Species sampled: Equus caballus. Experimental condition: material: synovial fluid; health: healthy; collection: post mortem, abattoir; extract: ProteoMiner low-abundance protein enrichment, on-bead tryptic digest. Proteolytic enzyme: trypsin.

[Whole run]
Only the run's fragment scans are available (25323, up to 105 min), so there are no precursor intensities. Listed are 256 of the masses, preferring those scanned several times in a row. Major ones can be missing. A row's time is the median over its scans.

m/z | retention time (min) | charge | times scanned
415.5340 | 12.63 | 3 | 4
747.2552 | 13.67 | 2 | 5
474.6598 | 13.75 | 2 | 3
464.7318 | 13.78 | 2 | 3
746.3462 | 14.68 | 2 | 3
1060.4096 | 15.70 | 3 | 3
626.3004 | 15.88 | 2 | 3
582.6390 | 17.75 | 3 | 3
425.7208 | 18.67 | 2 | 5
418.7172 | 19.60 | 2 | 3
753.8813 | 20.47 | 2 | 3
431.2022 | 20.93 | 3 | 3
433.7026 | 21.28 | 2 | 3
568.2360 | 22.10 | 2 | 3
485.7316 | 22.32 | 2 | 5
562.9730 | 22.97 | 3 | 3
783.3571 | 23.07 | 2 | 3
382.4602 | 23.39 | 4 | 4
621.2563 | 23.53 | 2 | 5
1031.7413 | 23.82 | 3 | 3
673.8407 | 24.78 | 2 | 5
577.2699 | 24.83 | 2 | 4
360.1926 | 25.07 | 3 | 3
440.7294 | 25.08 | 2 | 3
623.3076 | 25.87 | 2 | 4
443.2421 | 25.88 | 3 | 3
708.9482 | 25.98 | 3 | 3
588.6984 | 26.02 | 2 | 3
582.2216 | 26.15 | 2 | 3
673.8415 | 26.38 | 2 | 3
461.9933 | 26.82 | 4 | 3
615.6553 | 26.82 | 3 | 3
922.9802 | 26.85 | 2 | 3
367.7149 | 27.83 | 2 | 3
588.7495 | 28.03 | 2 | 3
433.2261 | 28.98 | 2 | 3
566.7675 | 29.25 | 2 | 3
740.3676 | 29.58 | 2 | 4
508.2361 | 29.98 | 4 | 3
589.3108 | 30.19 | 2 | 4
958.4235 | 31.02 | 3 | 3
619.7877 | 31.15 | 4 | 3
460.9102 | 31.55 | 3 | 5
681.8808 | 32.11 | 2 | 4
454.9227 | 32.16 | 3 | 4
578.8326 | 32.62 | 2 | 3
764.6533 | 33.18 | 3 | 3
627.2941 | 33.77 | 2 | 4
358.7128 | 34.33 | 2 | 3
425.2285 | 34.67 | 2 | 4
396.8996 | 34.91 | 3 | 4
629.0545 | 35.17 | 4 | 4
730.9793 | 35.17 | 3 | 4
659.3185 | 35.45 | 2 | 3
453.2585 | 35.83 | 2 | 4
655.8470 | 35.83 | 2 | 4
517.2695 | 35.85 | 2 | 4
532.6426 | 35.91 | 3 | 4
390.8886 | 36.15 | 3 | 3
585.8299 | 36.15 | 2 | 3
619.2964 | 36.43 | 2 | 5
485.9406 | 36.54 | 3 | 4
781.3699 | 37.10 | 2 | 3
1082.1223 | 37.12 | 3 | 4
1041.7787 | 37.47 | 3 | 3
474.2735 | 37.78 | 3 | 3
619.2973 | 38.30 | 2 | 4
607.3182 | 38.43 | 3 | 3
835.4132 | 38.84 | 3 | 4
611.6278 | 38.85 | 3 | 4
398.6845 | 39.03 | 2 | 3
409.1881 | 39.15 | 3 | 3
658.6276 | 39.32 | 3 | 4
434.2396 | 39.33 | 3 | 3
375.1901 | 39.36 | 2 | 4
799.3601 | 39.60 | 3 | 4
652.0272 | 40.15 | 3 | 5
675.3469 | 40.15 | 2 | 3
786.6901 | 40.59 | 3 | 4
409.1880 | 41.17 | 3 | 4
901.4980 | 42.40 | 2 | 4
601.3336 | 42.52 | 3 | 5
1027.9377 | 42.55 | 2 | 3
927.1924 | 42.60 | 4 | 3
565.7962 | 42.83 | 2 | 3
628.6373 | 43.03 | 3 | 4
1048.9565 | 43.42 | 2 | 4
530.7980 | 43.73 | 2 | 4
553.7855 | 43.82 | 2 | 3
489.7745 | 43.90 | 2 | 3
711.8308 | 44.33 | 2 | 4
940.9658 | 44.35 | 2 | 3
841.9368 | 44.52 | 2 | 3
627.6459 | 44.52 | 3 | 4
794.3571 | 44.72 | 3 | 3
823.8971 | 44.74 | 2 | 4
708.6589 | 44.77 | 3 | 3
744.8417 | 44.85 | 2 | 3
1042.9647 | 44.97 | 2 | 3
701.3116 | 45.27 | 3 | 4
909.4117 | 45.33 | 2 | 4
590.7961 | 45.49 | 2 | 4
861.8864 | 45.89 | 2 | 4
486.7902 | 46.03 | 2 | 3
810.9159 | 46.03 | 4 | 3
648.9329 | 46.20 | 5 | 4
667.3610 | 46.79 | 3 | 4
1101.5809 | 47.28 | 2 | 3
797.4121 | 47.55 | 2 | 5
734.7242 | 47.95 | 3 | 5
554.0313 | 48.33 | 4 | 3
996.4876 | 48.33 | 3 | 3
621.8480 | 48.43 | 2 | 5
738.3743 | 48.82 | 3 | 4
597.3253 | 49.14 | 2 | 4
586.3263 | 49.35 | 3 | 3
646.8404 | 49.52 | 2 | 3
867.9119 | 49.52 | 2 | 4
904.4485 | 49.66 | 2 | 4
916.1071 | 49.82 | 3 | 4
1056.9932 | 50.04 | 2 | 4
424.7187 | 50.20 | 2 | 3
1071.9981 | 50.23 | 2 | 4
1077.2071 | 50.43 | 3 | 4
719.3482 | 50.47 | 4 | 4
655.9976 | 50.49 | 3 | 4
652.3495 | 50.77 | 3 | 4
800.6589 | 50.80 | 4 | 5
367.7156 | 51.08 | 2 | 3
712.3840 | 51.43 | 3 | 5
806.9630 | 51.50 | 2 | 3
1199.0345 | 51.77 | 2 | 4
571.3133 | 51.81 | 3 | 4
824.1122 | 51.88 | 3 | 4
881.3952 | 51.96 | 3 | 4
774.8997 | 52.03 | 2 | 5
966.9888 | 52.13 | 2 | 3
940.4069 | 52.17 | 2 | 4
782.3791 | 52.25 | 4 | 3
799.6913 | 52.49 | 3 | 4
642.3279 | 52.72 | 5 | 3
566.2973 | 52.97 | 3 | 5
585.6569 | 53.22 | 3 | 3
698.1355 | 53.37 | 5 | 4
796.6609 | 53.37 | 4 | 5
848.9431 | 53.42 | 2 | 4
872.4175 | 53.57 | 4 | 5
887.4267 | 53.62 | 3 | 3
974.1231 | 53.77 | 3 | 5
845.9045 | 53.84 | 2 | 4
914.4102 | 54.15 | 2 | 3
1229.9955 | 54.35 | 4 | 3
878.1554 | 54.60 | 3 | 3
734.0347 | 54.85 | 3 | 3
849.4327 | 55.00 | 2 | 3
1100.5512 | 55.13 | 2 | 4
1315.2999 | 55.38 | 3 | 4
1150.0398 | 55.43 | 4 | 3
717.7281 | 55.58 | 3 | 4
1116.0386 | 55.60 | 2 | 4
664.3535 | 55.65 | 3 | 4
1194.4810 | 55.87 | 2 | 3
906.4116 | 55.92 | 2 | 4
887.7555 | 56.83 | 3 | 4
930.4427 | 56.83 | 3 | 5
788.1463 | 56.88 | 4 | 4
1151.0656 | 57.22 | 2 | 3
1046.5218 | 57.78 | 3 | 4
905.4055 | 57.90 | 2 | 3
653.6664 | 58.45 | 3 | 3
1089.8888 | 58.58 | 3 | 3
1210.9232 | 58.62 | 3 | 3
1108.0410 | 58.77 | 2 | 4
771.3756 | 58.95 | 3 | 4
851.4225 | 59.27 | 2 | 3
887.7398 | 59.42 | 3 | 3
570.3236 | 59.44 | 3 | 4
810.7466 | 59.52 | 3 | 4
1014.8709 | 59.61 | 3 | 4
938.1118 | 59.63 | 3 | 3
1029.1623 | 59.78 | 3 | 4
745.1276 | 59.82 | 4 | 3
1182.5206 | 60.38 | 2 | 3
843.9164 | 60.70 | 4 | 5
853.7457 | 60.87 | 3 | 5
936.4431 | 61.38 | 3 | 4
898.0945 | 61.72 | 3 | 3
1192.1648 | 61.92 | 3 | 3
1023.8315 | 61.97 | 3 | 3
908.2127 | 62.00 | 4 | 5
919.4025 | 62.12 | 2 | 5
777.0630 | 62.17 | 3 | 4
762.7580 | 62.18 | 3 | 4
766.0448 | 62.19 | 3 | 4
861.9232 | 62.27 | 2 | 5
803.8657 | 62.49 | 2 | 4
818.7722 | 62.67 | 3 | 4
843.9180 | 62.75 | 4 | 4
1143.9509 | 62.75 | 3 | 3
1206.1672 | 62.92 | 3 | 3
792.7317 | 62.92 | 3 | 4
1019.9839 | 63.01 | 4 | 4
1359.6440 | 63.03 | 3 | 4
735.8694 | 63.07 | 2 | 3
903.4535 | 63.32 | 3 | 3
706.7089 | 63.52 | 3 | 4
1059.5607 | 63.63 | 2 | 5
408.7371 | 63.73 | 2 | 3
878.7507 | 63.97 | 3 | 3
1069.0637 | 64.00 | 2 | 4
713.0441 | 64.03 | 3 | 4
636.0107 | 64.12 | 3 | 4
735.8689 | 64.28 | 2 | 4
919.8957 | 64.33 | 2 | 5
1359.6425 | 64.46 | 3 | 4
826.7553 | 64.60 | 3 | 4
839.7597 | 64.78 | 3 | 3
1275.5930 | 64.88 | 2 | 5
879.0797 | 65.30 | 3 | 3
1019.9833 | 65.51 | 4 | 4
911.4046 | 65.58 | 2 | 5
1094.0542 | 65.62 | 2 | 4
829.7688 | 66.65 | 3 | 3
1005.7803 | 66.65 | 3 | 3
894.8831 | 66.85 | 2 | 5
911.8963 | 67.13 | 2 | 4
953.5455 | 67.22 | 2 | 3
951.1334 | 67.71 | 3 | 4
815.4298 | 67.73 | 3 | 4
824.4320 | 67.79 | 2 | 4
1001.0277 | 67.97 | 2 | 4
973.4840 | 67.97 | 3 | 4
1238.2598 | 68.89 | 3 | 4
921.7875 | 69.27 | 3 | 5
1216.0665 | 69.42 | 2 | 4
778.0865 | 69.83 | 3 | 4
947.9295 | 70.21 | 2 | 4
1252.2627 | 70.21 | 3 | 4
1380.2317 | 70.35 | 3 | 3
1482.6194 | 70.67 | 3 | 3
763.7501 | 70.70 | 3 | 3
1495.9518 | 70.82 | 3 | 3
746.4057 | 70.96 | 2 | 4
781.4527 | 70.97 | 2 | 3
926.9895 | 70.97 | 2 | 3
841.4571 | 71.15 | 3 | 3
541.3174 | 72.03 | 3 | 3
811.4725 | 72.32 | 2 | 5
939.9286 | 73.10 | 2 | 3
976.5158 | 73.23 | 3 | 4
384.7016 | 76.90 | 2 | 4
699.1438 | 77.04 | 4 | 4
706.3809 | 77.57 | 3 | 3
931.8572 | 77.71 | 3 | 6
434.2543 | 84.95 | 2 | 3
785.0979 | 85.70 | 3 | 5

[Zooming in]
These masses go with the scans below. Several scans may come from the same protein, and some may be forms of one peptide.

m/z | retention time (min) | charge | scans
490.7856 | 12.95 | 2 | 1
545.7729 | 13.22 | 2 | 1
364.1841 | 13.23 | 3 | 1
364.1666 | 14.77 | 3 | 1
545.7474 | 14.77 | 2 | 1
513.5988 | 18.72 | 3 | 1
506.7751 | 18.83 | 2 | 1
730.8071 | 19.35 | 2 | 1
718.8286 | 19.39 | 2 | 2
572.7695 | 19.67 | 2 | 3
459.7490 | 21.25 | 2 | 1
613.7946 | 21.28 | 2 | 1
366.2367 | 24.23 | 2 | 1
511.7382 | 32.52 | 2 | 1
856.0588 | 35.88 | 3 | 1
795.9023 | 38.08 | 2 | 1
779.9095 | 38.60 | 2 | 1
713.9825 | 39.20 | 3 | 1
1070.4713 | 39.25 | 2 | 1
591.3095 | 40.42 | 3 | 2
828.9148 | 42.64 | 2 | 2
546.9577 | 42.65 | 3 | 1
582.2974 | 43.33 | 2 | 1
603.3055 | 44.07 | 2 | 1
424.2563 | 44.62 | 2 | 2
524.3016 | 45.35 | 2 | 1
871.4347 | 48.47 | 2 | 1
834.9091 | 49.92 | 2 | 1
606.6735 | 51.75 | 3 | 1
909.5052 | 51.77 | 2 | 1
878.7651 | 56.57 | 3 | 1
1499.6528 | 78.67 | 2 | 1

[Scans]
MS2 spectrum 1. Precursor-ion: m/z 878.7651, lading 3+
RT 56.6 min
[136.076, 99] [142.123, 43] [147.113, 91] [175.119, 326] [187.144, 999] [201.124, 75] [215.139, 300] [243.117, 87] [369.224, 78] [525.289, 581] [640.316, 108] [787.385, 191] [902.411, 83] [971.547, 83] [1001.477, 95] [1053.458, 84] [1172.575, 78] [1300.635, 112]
Matches:
- TILDDLRTEDQFSVVDFN[+0.9840]HNVR - 80%
- TILDDLRTEDQFSVVDFNHN[+0.9840]VR - 5%
Too few site-determining ions to place the modification firmly.
From: Inter-alpha-trypsin inhibitor heavy chain 2 (ITIH2, F7DAF6)
Peak assignments for the leading candidate: 175.119: y1 | 525.289: y4 | 640.316: y5 | 787.385: y6 | 902.411: y7 | 1001.477: y8 | 215.139: b2 | 1172.575: b10 | 1300.635: b11 | 187.144: a2

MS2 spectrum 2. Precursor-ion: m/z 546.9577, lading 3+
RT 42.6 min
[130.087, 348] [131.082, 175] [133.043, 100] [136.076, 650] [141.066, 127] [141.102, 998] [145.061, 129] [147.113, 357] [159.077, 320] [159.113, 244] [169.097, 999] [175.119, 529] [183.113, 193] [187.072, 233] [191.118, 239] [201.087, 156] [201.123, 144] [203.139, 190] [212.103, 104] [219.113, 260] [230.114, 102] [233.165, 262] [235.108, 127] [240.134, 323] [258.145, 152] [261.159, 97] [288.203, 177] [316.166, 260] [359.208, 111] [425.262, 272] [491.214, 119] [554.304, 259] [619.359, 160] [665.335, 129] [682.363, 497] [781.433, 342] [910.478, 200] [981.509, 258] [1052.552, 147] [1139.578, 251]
Matches:
- APAFLSAAEVQEHLR - 99%
From: Ketimine reductase mu-crystallin (CRYM, A0A9L0S1H6)
Peak assignments: 175.119: y1 | 288.203: y2 | 425.262: y3 | 554.304: y4 | 682.363: y5 | 781.433: y6 | 910.478: y7 | 981.509: y8 | 1052.552: y9 | 1139.578: y10 | 169.097: b2 | 240.134: b3 | 665.335: y5-NH3 | 141.102: a2 | 131.082: int(SA-CO) | 141.066: int(SA-H2O) | 159.077: int(SA) | 183.113: int(LS-H2O) | 191.118: int(AF-CO) | 201.087: int(AE) | 201.123: int(LS) | 212.103: int(SAA-H2O) | 219.113: int(AF) | 230.114: int(SAA) | 233.165: int(FL-CO) | 261.159: int(FL) | 316.166: int(PAF)

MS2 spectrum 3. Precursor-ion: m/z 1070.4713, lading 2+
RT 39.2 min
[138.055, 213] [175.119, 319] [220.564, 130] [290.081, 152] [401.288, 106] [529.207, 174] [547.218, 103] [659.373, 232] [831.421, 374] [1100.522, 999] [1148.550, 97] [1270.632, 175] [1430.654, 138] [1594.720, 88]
Matches:
- EC[+57.0215]KEYC[+57.0215]GIPGDGDEELLR - 99%
From: Protein AMBP (AMBP, A0A5F5PEG5)
Peak assignments: 175.119: y1 | 401.288: y3 | 659.373: y5 | 831.421: y7 | 1100.522: y10 | 1270.632: y12 | 1430.654: y13 | 290.081: b2 | 547.218: b4 | 529.207: b4-H2O

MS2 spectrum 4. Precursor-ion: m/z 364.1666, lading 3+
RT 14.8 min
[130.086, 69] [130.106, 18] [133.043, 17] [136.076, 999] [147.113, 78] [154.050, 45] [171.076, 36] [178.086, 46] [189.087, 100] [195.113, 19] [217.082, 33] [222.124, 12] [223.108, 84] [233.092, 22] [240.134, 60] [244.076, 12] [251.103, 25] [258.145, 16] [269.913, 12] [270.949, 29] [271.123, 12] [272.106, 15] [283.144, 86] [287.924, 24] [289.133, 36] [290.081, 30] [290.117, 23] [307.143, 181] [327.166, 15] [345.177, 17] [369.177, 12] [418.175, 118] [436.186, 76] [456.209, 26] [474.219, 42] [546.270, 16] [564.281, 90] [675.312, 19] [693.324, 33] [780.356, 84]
Matches:
- FYSEKEC[+57.0215]K - 99%
From: Protein AMBP (AMBP, A0A5F5PEG5)
Peak assignments: 147.113: y1 | 307.143: y2 | 436.186: y3 | 564.281: y4 | 693.324: y5 | 780.356: y6 | 130.086: y1-NH3 | 289.133: y2-H2O | 290.117: y2-NH3 | 418.175: y3-H2O | 546.270: y4-H2O | 675.312: y5-H2O | 283.144: a2 | 189.087: int(SE-CO) | 217.082: int(SE) | 223.108: int(YS-CO) | 233.092: int(YS-H2O) | 240.134: int(EK-H2O) | 251.103: int(YS) | 258.145: int(EK) | 290.081: int(EC[+57.0215]) | 327.166: int(SEK-H2O) | 345.177: int(SEK) | 474.219: int(SEKE) | 133.043: immonium C(cam) | 136.076: immonium Y

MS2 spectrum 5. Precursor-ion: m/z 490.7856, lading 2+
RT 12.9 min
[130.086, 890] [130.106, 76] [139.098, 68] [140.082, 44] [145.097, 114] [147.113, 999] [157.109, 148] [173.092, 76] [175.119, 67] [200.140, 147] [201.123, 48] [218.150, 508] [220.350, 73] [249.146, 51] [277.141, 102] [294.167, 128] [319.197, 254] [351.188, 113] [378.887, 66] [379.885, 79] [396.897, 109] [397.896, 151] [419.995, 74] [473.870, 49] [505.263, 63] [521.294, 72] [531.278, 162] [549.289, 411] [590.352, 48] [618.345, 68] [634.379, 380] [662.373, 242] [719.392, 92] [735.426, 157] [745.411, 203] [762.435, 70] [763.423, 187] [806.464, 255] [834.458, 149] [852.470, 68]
Matches:
- RHGPTITAK - 99%
From: Protein AMBP (AMBP, A0A5F5PEG5)
Peak assignments: 147.113: y1 | 218.150: y2 | 319.197: y3 | 294.167: b2 | 351.188: b3 | 549.289: b5 | 662.373: b6 | 763.423: b7 | 834.458: b8 | 130.086: y1-NH3 | 200.140: y2-H2O | 201.123: y2-NH3 | 277.141: b2-NH3 | 531.278: b5-H2O | 745.411: b7-H2O | 521.294: a5 | 634.379: a6 | 735.426: a7 | 806.464: a8 | 145.097: int(TA-CO) | 173.092: int(TA)

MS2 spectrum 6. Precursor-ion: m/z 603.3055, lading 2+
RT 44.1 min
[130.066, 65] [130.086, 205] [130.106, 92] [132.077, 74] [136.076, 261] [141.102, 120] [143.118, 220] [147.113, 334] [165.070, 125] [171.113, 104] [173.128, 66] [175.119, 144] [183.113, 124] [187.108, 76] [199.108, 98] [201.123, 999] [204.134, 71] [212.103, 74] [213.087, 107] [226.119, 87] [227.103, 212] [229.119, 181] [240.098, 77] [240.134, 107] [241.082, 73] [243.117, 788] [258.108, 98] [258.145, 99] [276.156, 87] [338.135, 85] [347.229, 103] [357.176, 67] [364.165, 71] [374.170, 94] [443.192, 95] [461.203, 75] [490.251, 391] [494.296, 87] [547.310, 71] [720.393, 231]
Matches:
- DLQEPEFSIK - 99%
From: Histamine N-methyltransferase (HNMT, F7ATK9)
Peak assignments: 147.113: y1 | 347.229: y3 | 494.296: y4 | 720.393: y6 | 229.119: b2 | 357.176: b3 | 130.086: y1-NH3 | 201.123: a2 | 374.170: int(PEF) | 461.203: int(PEFS)

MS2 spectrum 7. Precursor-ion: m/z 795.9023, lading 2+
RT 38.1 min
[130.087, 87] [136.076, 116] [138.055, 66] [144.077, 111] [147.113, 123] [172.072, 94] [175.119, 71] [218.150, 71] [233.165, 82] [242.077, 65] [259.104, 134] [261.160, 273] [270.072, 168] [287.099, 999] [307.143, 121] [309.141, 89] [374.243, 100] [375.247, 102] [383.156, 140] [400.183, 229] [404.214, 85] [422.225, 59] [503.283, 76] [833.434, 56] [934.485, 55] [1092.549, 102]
Matches:
- [+57.0215]-NDLVSATTTQVADAK - 85%
- something unlisted - 15%
From: Inter-alpha-trypsin inhibitor heavy chain 2 (ITIH2, F7DAF6)
Peak assignments: 147.113: y1 | 218.150: y2 | 404.214: y4 | 503.283: y5 | 833.434: y8 | 934.485: y9 | 1092.549: y11 | 172.072: b1 | 287.099: b2 | 400.183: b3 | 130.087: y1-NH3 | 270.072: b2-NH3 | 383.156: b3-NH3 | 144.077: a1 | 259.104: a2

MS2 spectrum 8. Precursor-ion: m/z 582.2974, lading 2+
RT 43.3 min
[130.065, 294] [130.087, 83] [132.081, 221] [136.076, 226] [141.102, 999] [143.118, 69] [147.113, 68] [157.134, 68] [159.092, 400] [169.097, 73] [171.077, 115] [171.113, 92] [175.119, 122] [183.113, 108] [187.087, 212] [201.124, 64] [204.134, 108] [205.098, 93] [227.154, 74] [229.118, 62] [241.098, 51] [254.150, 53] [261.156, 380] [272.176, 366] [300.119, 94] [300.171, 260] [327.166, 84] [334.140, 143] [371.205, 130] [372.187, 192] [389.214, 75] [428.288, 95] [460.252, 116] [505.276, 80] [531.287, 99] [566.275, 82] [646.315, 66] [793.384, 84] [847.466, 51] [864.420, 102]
Matches: unassigned

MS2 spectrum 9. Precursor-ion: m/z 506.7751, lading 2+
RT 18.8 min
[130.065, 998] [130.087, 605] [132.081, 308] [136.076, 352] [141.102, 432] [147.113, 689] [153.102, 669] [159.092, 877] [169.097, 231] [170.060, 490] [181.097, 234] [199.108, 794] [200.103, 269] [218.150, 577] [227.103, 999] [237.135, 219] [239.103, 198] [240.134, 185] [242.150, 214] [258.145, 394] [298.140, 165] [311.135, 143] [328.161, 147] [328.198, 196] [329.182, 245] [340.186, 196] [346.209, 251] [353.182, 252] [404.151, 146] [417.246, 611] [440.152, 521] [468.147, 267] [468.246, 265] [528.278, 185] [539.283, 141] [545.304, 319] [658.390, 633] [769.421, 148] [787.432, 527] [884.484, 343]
Matches:
- [+57.0215]-APELQAQAK - 90%
From: Apolipoprotein A-II (APOA2, P83704)
Peak assignments: 147.113: y1 | 218.150: y2 | 346.209: y3 | 417.246: y4 | 545.304: y5 | 658.390: y6 | 787.432: y7 | 884.484: y8 | 468.246: b4 | 130.087: y1-NH3 | 328.198: y3-H2O | 329.182: y3-NH3 | 528.278: y5-NH3 | 769.421: y7-H2O | 328.161: int(QAQ) | 340.186: int(PEL) | 539.283: int(PELQA)

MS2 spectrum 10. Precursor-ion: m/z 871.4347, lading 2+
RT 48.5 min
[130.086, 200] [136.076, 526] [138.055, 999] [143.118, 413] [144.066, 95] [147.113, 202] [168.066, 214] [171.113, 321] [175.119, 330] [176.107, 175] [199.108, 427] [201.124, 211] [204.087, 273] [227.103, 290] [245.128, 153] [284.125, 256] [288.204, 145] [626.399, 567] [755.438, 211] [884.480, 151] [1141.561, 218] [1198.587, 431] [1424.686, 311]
Matches:
- AVFPEGPC[+57.0215]EEPLQLR - 99%
From: Arf-GAP with Rho-GAP domain, ANK repeat and PH domain-containing protein 1 (ARAP1, A0A3Q2HRV6)
Peak assignments: 175.119: y1 | 288.204: y2 | 626.399: y5 | 755.438: y6 | 884.480: y7 | 1141.561: y9 | 1198.587: y10 | 1424.686: y12 | 171.113: b2 | 143.118: a2 | 199.108: int(PE-CO) | 227.103: int(PE) | 245.128: int(FP) | 284.125: int(PEG)

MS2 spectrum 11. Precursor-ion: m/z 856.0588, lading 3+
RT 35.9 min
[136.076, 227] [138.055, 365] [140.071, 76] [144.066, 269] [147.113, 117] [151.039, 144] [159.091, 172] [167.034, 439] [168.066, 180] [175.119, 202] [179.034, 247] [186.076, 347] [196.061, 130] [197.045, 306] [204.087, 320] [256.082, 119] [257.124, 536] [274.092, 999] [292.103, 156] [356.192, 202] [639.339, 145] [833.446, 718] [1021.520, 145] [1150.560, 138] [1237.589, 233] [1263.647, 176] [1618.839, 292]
Matches:
- GAQVLESTPPPHVMR, carrying O-linked sugar of composition HexNAc1Hex1NeuAc2 (+947.323 Da) at an undetermined site - 90%
From: Inter-alpha-trypsin inhibitor heavy chain 2 (ITIH2, F7DAF6)
Peak assignments: 175.119: y1 | 639.339: y5 | 833.446: y7 | 1021.520: y9 | 1150.560: y10 | 1263.647: y11 | 257.124: b3 | 356.192: b4 | 138.055: oxonium HexNAc fragment | 144.066: oxonium HexNAc fragment | 168.066: oxonium HexNAc-2H2O | 186.076: oxonium HexNAc-H2O | 204.087: oxonium HexNAc | 274.092: oxonium NeuAc-H2O | 292.103: oxonium NeuAc | 1618.839: Y0

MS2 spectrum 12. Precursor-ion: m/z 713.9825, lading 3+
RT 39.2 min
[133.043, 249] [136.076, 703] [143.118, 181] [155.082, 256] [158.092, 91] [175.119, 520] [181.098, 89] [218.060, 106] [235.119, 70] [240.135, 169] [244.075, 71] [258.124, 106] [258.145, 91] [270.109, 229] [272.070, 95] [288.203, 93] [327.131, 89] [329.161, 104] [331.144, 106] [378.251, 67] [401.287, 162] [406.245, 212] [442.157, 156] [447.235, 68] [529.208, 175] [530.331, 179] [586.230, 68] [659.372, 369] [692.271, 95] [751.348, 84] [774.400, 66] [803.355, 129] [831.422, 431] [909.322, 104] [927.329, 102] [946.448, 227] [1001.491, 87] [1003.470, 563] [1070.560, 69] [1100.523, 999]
The same neutral mass as scan 3, in a different charge state and at about the same time. Recurring here: that scan's y1, y3, y5, y7 and y10.
Matches:
- EC[+57.0215]KEYC[+57.0215]GIPGDGDEELLR - 99%
From: Protein AMBP (AMBP, A0A5F5PEG5)
Peak assignments: 175.119: y1 | 288.203: y2 | 401.287: y3 | 530.331: y4 | 659.372: y5 | 774.400: y6 | 831.422: y7 | 946.448: y8 | 1003.470: y9 | 1100.523: y10 | 927.329: b7 | 158.092: y1-NH3 | 272.070: b2-H2O | 529.208: b4-H2O | 692.271: b5-H2O | 909.322: b7-H2O | 155.082: int(PG) | 218.060: int(C[+57.0215]G) | 240.135: int(KE-H2O) | 258.145: int(KE) | 270.109: int(PGD) | 327.131: int(PGDG) | 331.144: int(C[+57.0215]GI) | 442.157: int(PGDGD) | 133.043: immonium C(cam) | 136.076: immonium Y

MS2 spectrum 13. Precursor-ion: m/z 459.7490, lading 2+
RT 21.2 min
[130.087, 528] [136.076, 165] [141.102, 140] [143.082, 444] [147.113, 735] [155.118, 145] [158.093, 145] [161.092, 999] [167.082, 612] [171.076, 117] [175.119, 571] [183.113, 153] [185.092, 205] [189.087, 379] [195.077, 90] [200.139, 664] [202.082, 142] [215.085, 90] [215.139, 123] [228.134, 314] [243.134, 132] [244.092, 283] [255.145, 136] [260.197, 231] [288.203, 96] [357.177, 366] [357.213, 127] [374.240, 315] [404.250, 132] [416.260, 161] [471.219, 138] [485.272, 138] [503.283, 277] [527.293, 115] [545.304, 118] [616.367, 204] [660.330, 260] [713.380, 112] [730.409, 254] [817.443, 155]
Matches:
- TSNLENIK - 99%
From: Histamine N-methyltransferase (HNMT, F7ATK9)
Peak assignments: 147.113: y1 | 260.197: y2 | 374.240: y3 | 503.283: y4 | 616.367: y5 | 730.409: y6 | 817.443: y7 | 189.087: b2 | 130.087: y1-NH3 | 357.213: y3-NH3 | 485.272: y4-H2O | 713.380: y6-NH3 | 171.076: b2-H2O | 161.092: a2 | 200.139: int(NL-CO) | 202.082: int(SN) | 215.139: int(LE-CO) | 228.134: int(NL) | 243.134: int(LE) | 244.092: int(EN) | 357.177: int(NLE) | 471.219: int(NLEN)

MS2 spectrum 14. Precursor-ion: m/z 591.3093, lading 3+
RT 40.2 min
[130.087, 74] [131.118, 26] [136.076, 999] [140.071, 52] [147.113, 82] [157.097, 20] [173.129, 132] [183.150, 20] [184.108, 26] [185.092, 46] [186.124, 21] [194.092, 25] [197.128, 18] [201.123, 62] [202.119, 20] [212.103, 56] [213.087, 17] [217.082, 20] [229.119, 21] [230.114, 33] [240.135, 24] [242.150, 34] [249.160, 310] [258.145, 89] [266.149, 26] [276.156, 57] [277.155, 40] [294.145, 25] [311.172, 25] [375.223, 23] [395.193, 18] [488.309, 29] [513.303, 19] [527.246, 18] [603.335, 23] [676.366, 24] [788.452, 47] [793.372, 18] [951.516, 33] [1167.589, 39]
Matches:
- YLQTVTDYGKDLVEK - 99%
From: Apolipoprotein A-II (APOA2, P83704)
Peak assignments: 147.113: y1 | 276.156: y2 | 375.223: y3 | 488.309: y4 | 603.335: y5 | 788.452: y7 | 951.516: y8 | 1167.589: y10 | 277.155: b2 | 130.087: y1-NH3 | 258.145: y2-H2O | 249.160: a2 | 173.129: int(TV-CO) | 186.124: int(GK) | 201.123: int(TV) | 202.119: int(QT-CO) | 212.103: int(QT-H2O) | 217.082: int(TD) | 229.119: int(DL) | 230.114: int(QT) | 242.150: int(LQ) | 136.076: immonium Y

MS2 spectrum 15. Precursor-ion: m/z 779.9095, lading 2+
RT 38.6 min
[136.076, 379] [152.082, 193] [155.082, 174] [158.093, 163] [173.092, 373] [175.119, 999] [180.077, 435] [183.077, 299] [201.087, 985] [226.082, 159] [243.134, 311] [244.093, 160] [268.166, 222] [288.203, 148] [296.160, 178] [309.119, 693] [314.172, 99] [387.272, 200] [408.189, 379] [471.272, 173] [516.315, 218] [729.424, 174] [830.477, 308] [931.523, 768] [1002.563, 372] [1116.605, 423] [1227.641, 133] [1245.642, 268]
Matches:
- EAIENATTNVEVLR - 99%
From: a variant or close relative of Charged multivesicular body protein 4B (CHMP4B, F6V2B6)
Peak assignments: 175.119: y1 | 288.203: y2 | 387.272: y3 | 516.315: y4 | 729.424: y6 | 830.477: y7 | 931.523: y8 | 1002.563: y9 | 1116.605: y10 | 1245.642: y11 | 201.087: b2 | 314.172: b3 | 158.093: y1-NH3 | 1227.641: y11-H2O | 183.077: b2-H2O | 296.160: b3-H2O | 173.092: a2 | 226.082: int(EN-H2O) | 243.134: int(IE) | 244.093: int(EN)

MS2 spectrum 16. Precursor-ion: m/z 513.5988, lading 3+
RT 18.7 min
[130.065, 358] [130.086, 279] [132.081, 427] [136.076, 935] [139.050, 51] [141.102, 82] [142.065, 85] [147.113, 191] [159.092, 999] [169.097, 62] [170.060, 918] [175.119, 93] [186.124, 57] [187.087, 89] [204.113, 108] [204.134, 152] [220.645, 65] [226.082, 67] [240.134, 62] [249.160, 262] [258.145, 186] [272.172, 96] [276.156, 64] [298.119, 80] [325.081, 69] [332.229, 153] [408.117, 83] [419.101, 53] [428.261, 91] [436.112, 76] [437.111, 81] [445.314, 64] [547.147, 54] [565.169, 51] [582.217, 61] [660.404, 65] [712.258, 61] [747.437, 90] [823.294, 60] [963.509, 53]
Matches:
- IYGNQDTSSQLK[+57.0215]K - 65%
- IYGNQDTSSQLKK[+57.0215] - 5%
- something unlisted - 30%
Too few site-determining ions to place the modification firmly.
From: Inter-alpha-trypsin inhibitor heavy chain 2 (ITIH2, F7DAF6), if the peptide is right
Peak assignments for the leading candidate: 147.113: y1 | 332.229: y2 | 445.314: y3 | 660.404: y5 | 747.437: y6 | 963.509: y8 | 130.086: y1-NH3 | 249.160: a2 | 136.076: immonium Y

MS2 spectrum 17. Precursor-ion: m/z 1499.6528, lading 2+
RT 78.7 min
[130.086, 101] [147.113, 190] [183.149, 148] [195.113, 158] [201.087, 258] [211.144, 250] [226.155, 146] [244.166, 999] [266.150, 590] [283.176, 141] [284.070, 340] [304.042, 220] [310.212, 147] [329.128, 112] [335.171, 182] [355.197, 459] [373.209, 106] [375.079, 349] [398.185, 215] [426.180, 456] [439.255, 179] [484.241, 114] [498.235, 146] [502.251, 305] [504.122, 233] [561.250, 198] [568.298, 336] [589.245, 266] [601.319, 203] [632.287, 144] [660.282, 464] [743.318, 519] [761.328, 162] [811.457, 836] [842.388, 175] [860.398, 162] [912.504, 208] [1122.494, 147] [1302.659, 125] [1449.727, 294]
Matches:
- C[+39.9949]C[+57.0215]AEADPPAC[+57.0215]YATVFDQFTPLVEEPK - 40%
- something unlisted - 60%
From: a variant or close relative of Albumin (ALB, P35747), if the peptide is right
Peak assignments: 147.113: y1 | 244.166: y2 | 373.209: y3 | 502.251: y4 | 601.319: y5 | 811.457: y7 | 912.504: y8 | 1302.659: y11 | 1449.727: y12 | 304.042: b2 | 375.079: b3 | 504.122: b4 | 130.086: y1-NH3 | 226.155: y2-H2O | 355.197: y3-H2O | 484.241: y4-H2O | 183.149: int(PL-CO) | 195.113: int(PP) | 201.087: int(AE) | 211.144: int(PL) | 266.150: int(PPA) | 310.212: int(PLV) | 329.128: int(PAC[+57.0215]) | 426.180: int(PPAC[+57.0215]) | 439.255: int(PLVE) | 568.298: int(PLVEE) | 589.245: int(PPAC[+57.0215]Y) | 660.282: int(PPAC[+57.0215]YA)

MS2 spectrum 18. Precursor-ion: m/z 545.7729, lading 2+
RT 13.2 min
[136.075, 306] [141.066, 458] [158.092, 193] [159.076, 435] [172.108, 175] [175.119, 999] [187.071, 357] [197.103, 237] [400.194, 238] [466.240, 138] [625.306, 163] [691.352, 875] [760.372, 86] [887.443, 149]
Matches:
- GEGRPQYQR - 99%
From: Alpha-L-fucosidase (FUCA1, F6SS69)
Peak assignments: 175.119: y1 | 466.240: y3 | 691.352: y5 | 187.071: b2 | 400.194: b4 | 625.306: b6 | 158.092: y1-NH3 | 887.443: y7-NH3 | 159.076: a2 | 136.075: immonium Y

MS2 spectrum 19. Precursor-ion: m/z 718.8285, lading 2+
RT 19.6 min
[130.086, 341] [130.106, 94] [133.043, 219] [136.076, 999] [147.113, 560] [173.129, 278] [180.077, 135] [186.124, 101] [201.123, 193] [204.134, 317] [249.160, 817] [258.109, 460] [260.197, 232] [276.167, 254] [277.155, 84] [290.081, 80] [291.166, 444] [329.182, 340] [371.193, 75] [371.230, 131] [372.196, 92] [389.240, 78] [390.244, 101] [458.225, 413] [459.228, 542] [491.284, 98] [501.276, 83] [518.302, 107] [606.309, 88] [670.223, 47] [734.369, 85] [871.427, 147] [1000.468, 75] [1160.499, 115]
Matches:
- YIC[+57.0215]EHQDSISGK - 99%
From: Albumin (ALB, P35747)
Peak assignments: 147.113: y1 | 204.134: y2 | 291.166: y3 | 491.284: y5 | 606.309: y6 | 734.369: y7 | 871.427: y8 | 1000.468: y9 | 1160.499: y10 | 277.155: b2 | 130.086: y1-NH3 | 186.124: y2-H2O | 249.160: a2 | 173.129: int(SI-CO) | 201.123: int(SI) | 290.081: int(C[+57.0215]E) | 133.043: immonium C(cam) | 136.076: immonium Y

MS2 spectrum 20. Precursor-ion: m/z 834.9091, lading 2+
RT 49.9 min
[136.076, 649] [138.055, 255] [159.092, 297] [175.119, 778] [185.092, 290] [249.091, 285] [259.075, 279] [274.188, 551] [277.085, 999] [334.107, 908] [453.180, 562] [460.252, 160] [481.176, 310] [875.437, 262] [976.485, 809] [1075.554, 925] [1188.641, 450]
Matches:
- M[+15.9949]EGFIVTTWQGEVR - 99%
From: Prostaglandin reductase 1 (PTGR1, A0A9L0S2F1)
Peak assignments: 175.119: y1 | 274.188: y2 | 460.252: y4 | 875.437: y7 | 976.485: y8 | 1075.554: y9 | 1188.641: y10 | 277.085: b2 | 334.107: b3 | 481.176: b4 | 259.075: b2-H2O | 249.091: a2 | 453.180: a4 | 159.092: immonium W

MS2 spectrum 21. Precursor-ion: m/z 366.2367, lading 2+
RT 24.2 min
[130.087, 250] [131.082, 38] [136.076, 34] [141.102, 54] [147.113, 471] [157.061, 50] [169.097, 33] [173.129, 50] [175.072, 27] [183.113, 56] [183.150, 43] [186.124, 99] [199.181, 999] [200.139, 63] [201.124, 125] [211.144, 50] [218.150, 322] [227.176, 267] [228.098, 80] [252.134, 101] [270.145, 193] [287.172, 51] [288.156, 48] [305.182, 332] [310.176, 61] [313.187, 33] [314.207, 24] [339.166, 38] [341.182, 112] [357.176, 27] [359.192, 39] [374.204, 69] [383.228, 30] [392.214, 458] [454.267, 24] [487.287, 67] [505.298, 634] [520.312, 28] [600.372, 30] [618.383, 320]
Matches:
- ILLSSAK - 99%
From: Albumin (ALB, P35747)
Peak assignments: 147.113: y1 | 218.150: y2 | 305.182: y3 | 392.214: y4 | 505.298: y5 | 618.383: y6 | 227.176: b2 | 130.087: y1-NH3 | 200.139: y2-H2O | 201.124: y2-NH3 | 287.172: y3-H2O | 288.156: y3-NH3 | 374.204: y4-H2O | 487.287: y5-H2O | 600.372: y6-H2O | 199.181: a2 | 157.061: int(SS-H2O) | 175.072: int(SS) | 314.207: int(LLS) | 359.192: int(LSSA)

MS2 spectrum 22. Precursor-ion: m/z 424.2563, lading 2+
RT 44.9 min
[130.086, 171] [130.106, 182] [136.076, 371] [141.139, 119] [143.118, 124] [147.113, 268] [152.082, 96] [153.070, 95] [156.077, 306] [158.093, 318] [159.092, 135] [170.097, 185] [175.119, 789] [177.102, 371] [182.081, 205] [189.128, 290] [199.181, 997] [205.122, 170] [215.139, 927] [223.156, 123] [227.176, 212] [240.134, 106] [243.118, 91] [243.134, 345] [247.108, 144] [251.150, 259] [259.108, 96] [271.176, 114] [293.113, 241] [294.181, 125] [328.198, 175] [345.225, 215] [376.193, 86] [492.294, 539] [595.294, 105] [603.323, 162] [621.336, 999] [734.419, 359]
Matches:
- LLEFGLR - 95%
From: Nicotinate phosphoribosyltransferase (NAPRT, F7CTR2)
Peak assignments: 175.119: y1 | 345.225: y3 | 492.294: y4 | 621.336: y5 | 734.419: y6 | 227.176: b2 | 158.093: y1-NH3 | 271.176: y2-NH3 | 328.198: y3-NH3 | 603.323: y5-H2O | 199.181: a2 | 215.139: int(LE-CO) | 243.134: int(LE)

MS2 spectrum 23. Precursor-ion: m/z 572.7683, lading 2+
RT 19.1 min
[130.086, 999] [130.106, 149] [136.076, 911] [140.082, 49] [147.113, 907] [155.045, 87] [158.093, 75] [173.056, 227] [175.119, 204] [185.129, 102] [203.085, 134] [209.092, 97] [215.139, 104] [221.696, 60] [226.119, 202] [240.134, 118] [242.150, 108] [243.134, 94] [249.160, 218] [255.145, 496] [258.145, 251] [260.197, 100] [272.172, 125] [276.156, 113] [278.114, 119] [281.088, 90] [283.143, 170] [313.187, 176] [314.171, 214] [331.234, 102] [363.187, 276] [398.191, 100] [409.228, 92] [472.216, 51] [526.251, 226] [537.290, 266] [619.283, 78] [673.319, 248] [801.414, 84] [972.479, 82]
Matches:
- GN[+0.9840]GNKFYSEK - 98%
From: Protein AMBP (AMBP, A0A5F5PEG5)
Peak assignments: 147.113: y1 | 276.156: y2 | 363.187: y3 | 526.251: y4 | 673.319: y5 | 801.414: y6 | 972.479: y8 | 173.056: b2 | 472.216: b5 | 619.283: b6 | 130.086: y1-NH3 | 258.145: y2-H2O | 155.045: b2-H2O | 136.076: immonium Y

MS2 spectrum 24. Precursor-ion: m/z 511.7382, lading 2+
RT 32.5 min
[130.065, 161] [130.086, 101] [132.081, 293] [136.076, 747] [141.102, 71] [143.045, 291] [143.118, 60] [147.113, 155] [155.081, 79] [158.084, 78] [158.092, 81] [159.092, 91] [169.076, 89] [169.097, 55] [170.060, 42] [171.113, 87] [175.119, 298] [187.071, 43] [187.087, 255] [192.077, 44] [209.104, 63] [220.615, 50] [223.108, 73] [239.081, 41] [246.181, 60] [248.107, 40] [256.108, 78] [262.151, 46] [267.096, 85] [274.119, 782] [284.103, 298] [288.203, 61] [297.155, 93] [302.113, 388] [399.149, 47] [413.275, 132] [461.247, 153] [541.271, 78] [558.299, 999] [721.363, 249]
Matches:
- DWYPAQSR - 99%
From: Heat shock protein beta-1 (HSPB1, A0A3Q2GTN6)
Peak assignments: 175.119: y1 | 262.151: y2 | 461.247: y4 | 558.299: y5 | 721.363: y6 | 302.113: b2 | 158.092: y1-NH3 | 541.271: y5-NH3 | 284.103: b2-H2O | 274.119: a2 | 141.102: int(PA-CO) | 169.097: int(PA) | 297.155: int(PAQ) | 136.076: immonium Y | 159.092: immonium W

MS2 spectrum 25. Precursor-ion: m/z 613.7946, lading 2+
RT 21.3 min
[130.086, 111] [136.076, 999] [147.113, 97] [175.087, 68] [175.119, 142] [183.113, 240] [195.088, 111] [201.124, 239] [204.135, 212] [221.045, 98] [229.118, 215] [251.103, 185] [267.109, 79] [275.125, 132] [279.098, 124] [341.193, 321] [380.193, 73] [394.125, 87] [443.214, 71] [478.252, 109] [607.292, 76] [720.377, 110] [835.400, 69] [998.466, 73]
Matches:
- LDYDLEHHGK - 99%
From: Thiol proteinase inhibitor (KNG1, A0A5F5PUE2)
Peak assignments: 147.113: y1 | 204.135: y2 | 341.193: y3 | 478.252: y4 | 607.292: y5 | 720.377: y6 | 835.400: y7 | 998.466: y8 | 229.118: b2 | 130.086: y1-NH3 | 201.124: a2 | 195.088: int(HG) | 251.103: int(DY-CO) | 267.109: int(EH) | 275.125: int(HH) | 279.098: int(DY) | 380.193: int(LEH) | 394.125: int(DYD) | 136.076: immonium Y

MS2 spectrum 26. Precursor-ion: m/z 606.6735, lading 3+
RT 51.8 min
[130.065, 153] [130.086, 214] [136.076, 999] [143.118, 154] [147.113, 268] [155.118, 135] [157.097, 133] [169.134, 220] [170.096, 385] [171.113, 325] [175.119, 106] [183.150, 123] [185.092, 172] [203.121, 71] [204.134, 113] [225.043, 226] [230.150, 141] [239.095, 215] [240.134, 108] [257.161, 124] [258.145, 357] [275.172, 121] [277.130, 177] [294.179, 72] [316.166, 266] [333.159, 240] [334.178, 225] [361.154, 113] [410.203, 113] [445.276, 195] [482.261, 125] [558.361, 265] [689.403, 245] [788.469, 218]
Matches:
- SPITTSTTQIVMLGIQK - 90%
From: Alpha-L-fucosidase (FUCA1, F6SS69)
Peak assignments: 147.113: y1 | 275.172: y2 | 445.276: y4 | 558.361: y5 | 689.403: y6 | 788.469: y7 | 185.092: b2 | 130.086: y1-NH3 | 257.161: y2-H2O | 258.145: y2-NH3 | 482.261: b5-H2O | 157.097: a2

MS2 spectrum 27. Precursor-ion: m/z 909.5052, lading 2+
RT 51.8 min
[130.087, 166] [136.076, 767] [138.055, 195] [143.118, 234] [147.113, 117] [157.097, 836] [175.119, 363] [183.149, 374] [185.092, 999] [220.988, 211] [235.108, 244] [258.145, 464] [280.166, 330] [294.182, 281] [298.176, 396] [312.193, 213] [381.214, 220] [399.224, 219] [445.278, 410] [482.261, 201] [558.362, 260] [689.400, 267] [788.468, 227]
Same neutral mass as scan 26, in a different charge state and at about the same time. Recurring here: scan 26's b2, y1, y4, y5, y6 and y7.
Matches:
- SPITTSTTQIVMLGIQK - 99%
From: Alpha-L-fucosidase (FUCA1, F6SS69)
Peak assignments: 147.113: y1 | 445.278: y4 | 558.362: y5 | 689.400: y6 | 788.468: y7 | 185.092: b2 | 298.176: b3 | 399.224: b4 | 130.087: y1-NH3 | 258.145: y2-NH3 | 280.166: b3-H2O | 381.214: b4-H2O | 482.261: b5-H2O | 157.097: a2 | 294.182: int(PIT-H2O) | 312.193: int(PIT)

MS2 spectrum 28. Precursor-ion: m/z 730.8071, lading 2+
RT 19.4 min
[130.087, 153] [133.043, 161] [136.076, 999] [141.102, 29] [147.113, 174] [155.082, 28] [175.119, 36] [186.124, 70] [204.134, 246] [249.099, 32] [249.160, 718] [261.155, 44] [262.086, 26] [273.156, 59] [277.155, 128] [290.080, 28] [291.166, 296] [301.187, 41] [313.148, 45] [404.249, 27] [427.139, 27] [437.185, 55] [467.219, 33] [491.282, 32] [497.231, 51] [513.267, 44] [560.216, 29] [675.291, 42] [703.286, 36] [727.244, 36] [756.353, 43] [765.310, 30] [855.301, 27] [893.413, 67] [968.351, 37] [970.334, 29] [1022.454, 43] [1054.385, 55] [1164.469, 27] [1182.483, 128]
Compared with scan 19, the neutral mass is about 23.96 Da heavier. Recurring here: scan 19's b2, y1, y2, y3 and y5.
Matches:
- YIC[+57.0215]EHQDSISGK plus an aluminium ion in place of three protons (+23.958 Da), site not determined - 90%
From: Albumin (ALB, P35747)
Peak assignments: 147.113: y1 | 204.134: y2 | 291.166: y3 | 404.249: y4 | 491.282: y5 | 277.155: b2 | 437.185: b3 | 727.244: b5 | 855.301: b6 | 970.334: b7 | 130.087: y1-NH3 | 186.124: y2-H2O | 273.156: y3-H2O | 249.160: a2 | 133.043: immonium C(cam) | 136.076: immonium Y

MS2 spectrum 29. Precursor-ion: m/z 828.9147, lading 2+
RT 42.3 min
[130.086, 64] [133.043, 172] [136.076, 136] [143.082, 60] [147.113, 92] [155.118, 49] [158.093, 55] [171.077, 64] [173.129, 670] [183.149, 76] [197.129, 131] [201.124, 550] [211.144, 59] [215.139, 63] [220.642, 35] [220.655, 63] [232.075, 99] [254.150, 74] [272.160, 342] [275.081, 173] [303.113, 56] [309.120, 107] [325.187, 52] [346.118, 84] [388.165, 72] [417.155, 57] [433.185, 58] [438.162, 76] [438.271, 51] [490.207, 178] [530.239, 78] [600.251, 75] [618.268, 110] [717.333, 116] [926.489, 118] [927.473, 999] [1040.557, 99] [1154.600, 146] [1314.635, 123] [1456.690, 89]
Matches:
- TVAAC[+57.0215]NLPIVQ[+0.9840]GPC[+57.0215]R - 65%
- something unlisted - 35%
From: Protein AMBP (AMBP, A0A5F5PEG5), if the peptide is right
Peak assignments: 618.268: y5 | 717.333: y6 | 927.473: y8 | 1040.557: y9 | 1154.600: y10 | 1314.635: y11 | 1456.690: y13 | 201.124: b2 | 272.160: b3 | 158.093: y1-NH3 | 254.150: b3-H2O | 325.187: b4-H2O | 600.251: b6-NH3 | 173.129: a2 | 143.082: int(AA) | 183.149: int(LP-CO) | 211.144: int(LP) | 232.075: int(AC[+57.0215]) | 275.081: int(C[+57.0215]N) | 303.113: int(AAC[+57.0215]) | 346.118: int(AC[+57.0215]N) | 388.165: int(C[+57.0215]NL) | 417.155: int(AAC[+57.0215]N) | 438.271: int(NLPI) | 133.043: immonium C(cam)

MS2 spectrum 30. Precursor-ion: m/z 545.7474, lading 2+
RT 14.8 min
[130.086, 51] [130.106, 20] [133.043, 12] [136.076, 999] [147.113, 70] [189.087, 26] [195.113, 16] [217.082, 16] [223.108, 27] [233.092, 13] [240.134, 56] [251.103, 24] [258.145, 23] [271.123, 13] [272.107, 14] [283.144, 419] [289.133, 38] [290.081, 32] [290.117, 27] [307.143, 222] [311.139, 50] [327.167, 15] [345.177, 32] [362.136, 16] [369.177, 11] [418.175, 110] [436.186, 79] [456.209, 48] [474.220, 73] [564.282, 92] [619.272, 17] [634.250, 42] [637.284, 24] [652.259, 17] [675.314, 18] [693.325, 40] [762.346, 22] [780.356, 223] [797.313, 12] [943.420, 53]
Same neutral mass as scan 4, in a different charge state and at about the same time. The peaks in common include that scan's y1, y2, y3, y4, y5 and y6.
Matches:
- FYSEKEC[+57.0215]K - 99%
From: Protein AMBP (AMBP, A0A5F5PEG5)
Peak assignments: 147.113: y1 | 307.143: y2 | 436.186: y3 | 564.282: y4 | 693.325: y5 | 780.356: y6 | 943.420: y7 | 311.139: b2 | 130.086: y1-NH3 | 289.133: y2-H2O | 290.117: y2-NH3 | 418.175: y3-H2O | 675.314: y5-H2O | 762.346: y6-H2O | 283.144: a2 | 189.087: int(SE-CO) | 217.082: int(SE) | 223.108: int(YS-CO) | 233.092: int(YS-H2O) | 240.134: int(EK-H2O) | 251.103: int(YS) | 258.145: int(EK) | 290.081: int(EC[+57.0215]) | 327.167: int(SEK-H2O) | 345.177: int(SEK) | 474.220: int(SEKE) | 133.043: immonium C(cam) | 136.076: immonium Y

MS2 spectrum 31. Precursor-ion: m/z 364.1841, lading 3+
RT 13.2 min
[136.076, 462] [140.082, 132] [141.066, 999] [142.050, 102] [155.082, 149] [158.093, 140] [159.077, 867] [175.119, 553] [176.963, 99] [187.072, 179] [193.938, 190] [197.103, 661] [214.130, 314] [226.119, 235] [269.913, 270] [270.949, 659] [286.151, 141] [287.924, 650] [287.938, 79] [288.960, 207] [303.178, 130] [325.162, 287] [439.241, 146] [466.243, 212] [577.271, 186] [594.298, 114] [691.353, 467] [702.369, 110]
The same neutral mass as scan 18, at another charge and at about the same time. The peaks in common include scan 18's b2, y1, y3 and y5.
Matches:
- GEGRPQYQR - 99%
From: Alpha-L-fucosidase (FUCA1, F6SS69)
Peak assignments: 175.119: y1 | 303.178: y2 | 466.243: y3 | 594.298: y4 | 691.353: y5 | 187.072: b2 | 158.093: y1-NH3 | 286.151: y2-NH3 | 577.271: y4-NH3 | 159.077: a2 | 439.241: int(GRPQ) | 136.076: immonium Y

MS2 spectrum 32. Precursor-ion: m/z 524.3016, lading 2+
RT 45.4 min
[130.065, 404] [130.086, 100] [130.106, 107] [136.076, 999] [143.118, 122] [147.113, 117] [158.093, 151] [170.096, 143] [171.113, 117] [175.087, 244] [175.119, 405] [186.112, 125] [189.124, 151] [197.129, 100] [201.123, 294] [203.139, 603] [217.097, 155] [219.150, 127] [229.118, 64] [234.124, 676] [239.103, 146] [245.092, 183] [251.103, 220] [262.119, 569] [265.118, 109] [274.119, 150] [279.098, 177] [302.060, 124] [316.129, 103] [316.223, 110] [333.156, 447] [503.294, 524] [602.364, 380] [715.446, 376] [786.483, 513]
Matches:
- NFALVGLGTR - 99%
From: Ubiquitin-like modifier-activating enzyme 7 (UBA7, A0A9L0SGC5)
Peak assignments: 175.119: y1 | 503.294: y5 | 602.364: y6 | 715.446: y7 | 786.483: y8 | 262.119: b2 | 333.156: b3 | 158.093: y1-NH3 | 245.092: b2-NH3 | 316.129: b3-NH3 | 234.124: a2 | 143.118: int(GL-CO) | 171.113: int(GL)

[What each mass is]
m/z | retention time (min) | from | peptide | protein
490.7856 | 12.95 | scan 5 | RHGPTITAK | AMBP
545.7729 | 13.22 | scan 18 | GEGRPQYQR | FUCA1
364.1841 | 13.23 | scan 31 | GEGRPQYQR | FUCA1
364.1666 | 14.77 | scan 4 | FYSEKEC[+57.0215]K | AMBP
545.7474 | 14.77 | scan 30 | FYSEKEC[+57.0215]K | AMBP
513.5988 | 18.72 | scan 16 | IYGNQDTSSQLK[+57.0215]K (uncertain) | ITIH2, if the peptide is right
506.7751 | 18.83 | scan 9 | [+57.0215]-APELQAQAK | APOA2
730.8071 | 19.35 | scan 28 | YIC[+57.0215]EHQDSISGK with an aluminium ion in place of three protons (+23.958 Da) (unlocalised) | ALB
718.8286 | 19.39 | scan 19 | YIC[+57.0215]EHQDSISGK | ALB
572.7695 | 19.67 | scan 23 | GN[+0.9840]GNKFYSEK | AMBP
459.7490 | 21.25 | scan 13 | TSNLENIK | HNMT
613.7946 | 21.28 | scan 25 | LDYDLEHHGK | KNG1
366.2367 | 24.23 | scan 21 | ILLSSAK | ALB
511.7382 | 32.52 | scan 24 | DWYPAQSR | HSPB1
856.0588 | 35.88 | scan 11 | GAQVLESTPPPHVMR plus O-linked sugar of composition HexNAc1Hex1NeuAc2 (+947.323 Da), site not determined | ITIH2
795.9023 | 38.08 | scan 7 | [+57.0215]-NDLVSATTTQVADAK | ITIH2
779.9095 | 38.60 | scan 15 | EAIENATTNVEVLR | a variant or close relative of CHMP4B
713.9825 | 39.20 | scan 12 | EC[+57.0215]KEYC[+57.0215]GIPGDGDEELLR | AMBP
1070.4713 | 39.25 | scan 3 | EC[+57.0215]KEYC[+57.0215]GIPGDGDEELLR | AMBP
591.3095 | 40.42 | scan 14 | YLQTVTDYGKDLVEK | APOA2
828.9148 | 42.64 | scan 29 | TVAAC[+57.0215]NLPIVQ[+0.9840]GPC[+57.0215]R (uncertain) | AMBP, if the peptide is right
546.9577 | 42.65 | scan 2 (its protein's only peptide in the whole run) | APAFLSAAEVQEHLR | CRYM (rests on one peptide)
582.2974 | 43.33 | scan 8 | unknown | -
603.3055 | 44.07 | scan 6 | DLQEPEFSIK | HNMT
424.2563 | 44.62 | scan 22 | LLEFGLR | NAPRT
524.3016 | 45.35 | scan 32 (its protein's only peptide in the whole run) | NFALVGLGTR | UBA7 (rests on one peptide)
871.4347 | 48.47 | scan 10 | AVFPEGPC[+57.0215]EEPLQLR | ARAP1
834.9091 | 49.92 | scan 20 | M[+15.9949]EGFIVTTWQGEVR | PTGR1
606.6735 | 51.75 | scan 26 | SPITTSTTQIVMLGIQK | FUCA1
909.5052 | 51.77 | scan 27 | SPITTSTTQIVMLGIQK | FUCA1
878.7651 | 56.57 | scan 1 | TILDDLRTEDQFSVVDFN[+0.9840]HNVR (site uncertain) | ITIH2
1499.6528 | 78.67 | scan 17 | C[+39.9949]C[+57.0215]AEADPPAC[+57.0215]YATVFDQFTPLVEEPK (only a guess) | a variant or close relative of ALB, if the peptide is right

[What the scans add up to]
- Scans 1, 7 and 11: 3 peptides of Inter-alpha-trypsin inhibitor heavy chain 2 (ITIH2, F7DAF6). These scans cover residues 335-356, 360-374 and 684-698 of its 946 residues. Scan 16 may belong here too.
- Scans 3, 4, 5, 12, 23 and 30: 4 peptides of Protein AMBP (AMBP, A0A5F5PEG5). These scans cover residues 141-149 and 322-349 of its 352 residues. Scan 29 may belong here too.
- Scans 6 and 13: 2 peptides of Histamine N-methyltransferase (HNMT, F7ATK9). These scans cover residues 105-112 and 265-274 of its 292 residues.
- Scans 9 and 14: 2 peptides of Apolipoprotein A-II (APOA2, P83704). These scans cover residues 14-28 and 31-39 of its 76 residues.
- Scans 18, 26, 27 and 31: 2 peptides of Alpha-L-fucosidase (FUCA1, F6SS69). These scans cover residues 93-101 and 422-438 of its 476 residues.
- Scans 19, 21 and 28: 2 peptides of Albumin (ALB, P35747). These scans cover residues 212-218 and 286-297 of its 607 residues. Scan 17 may belong here too.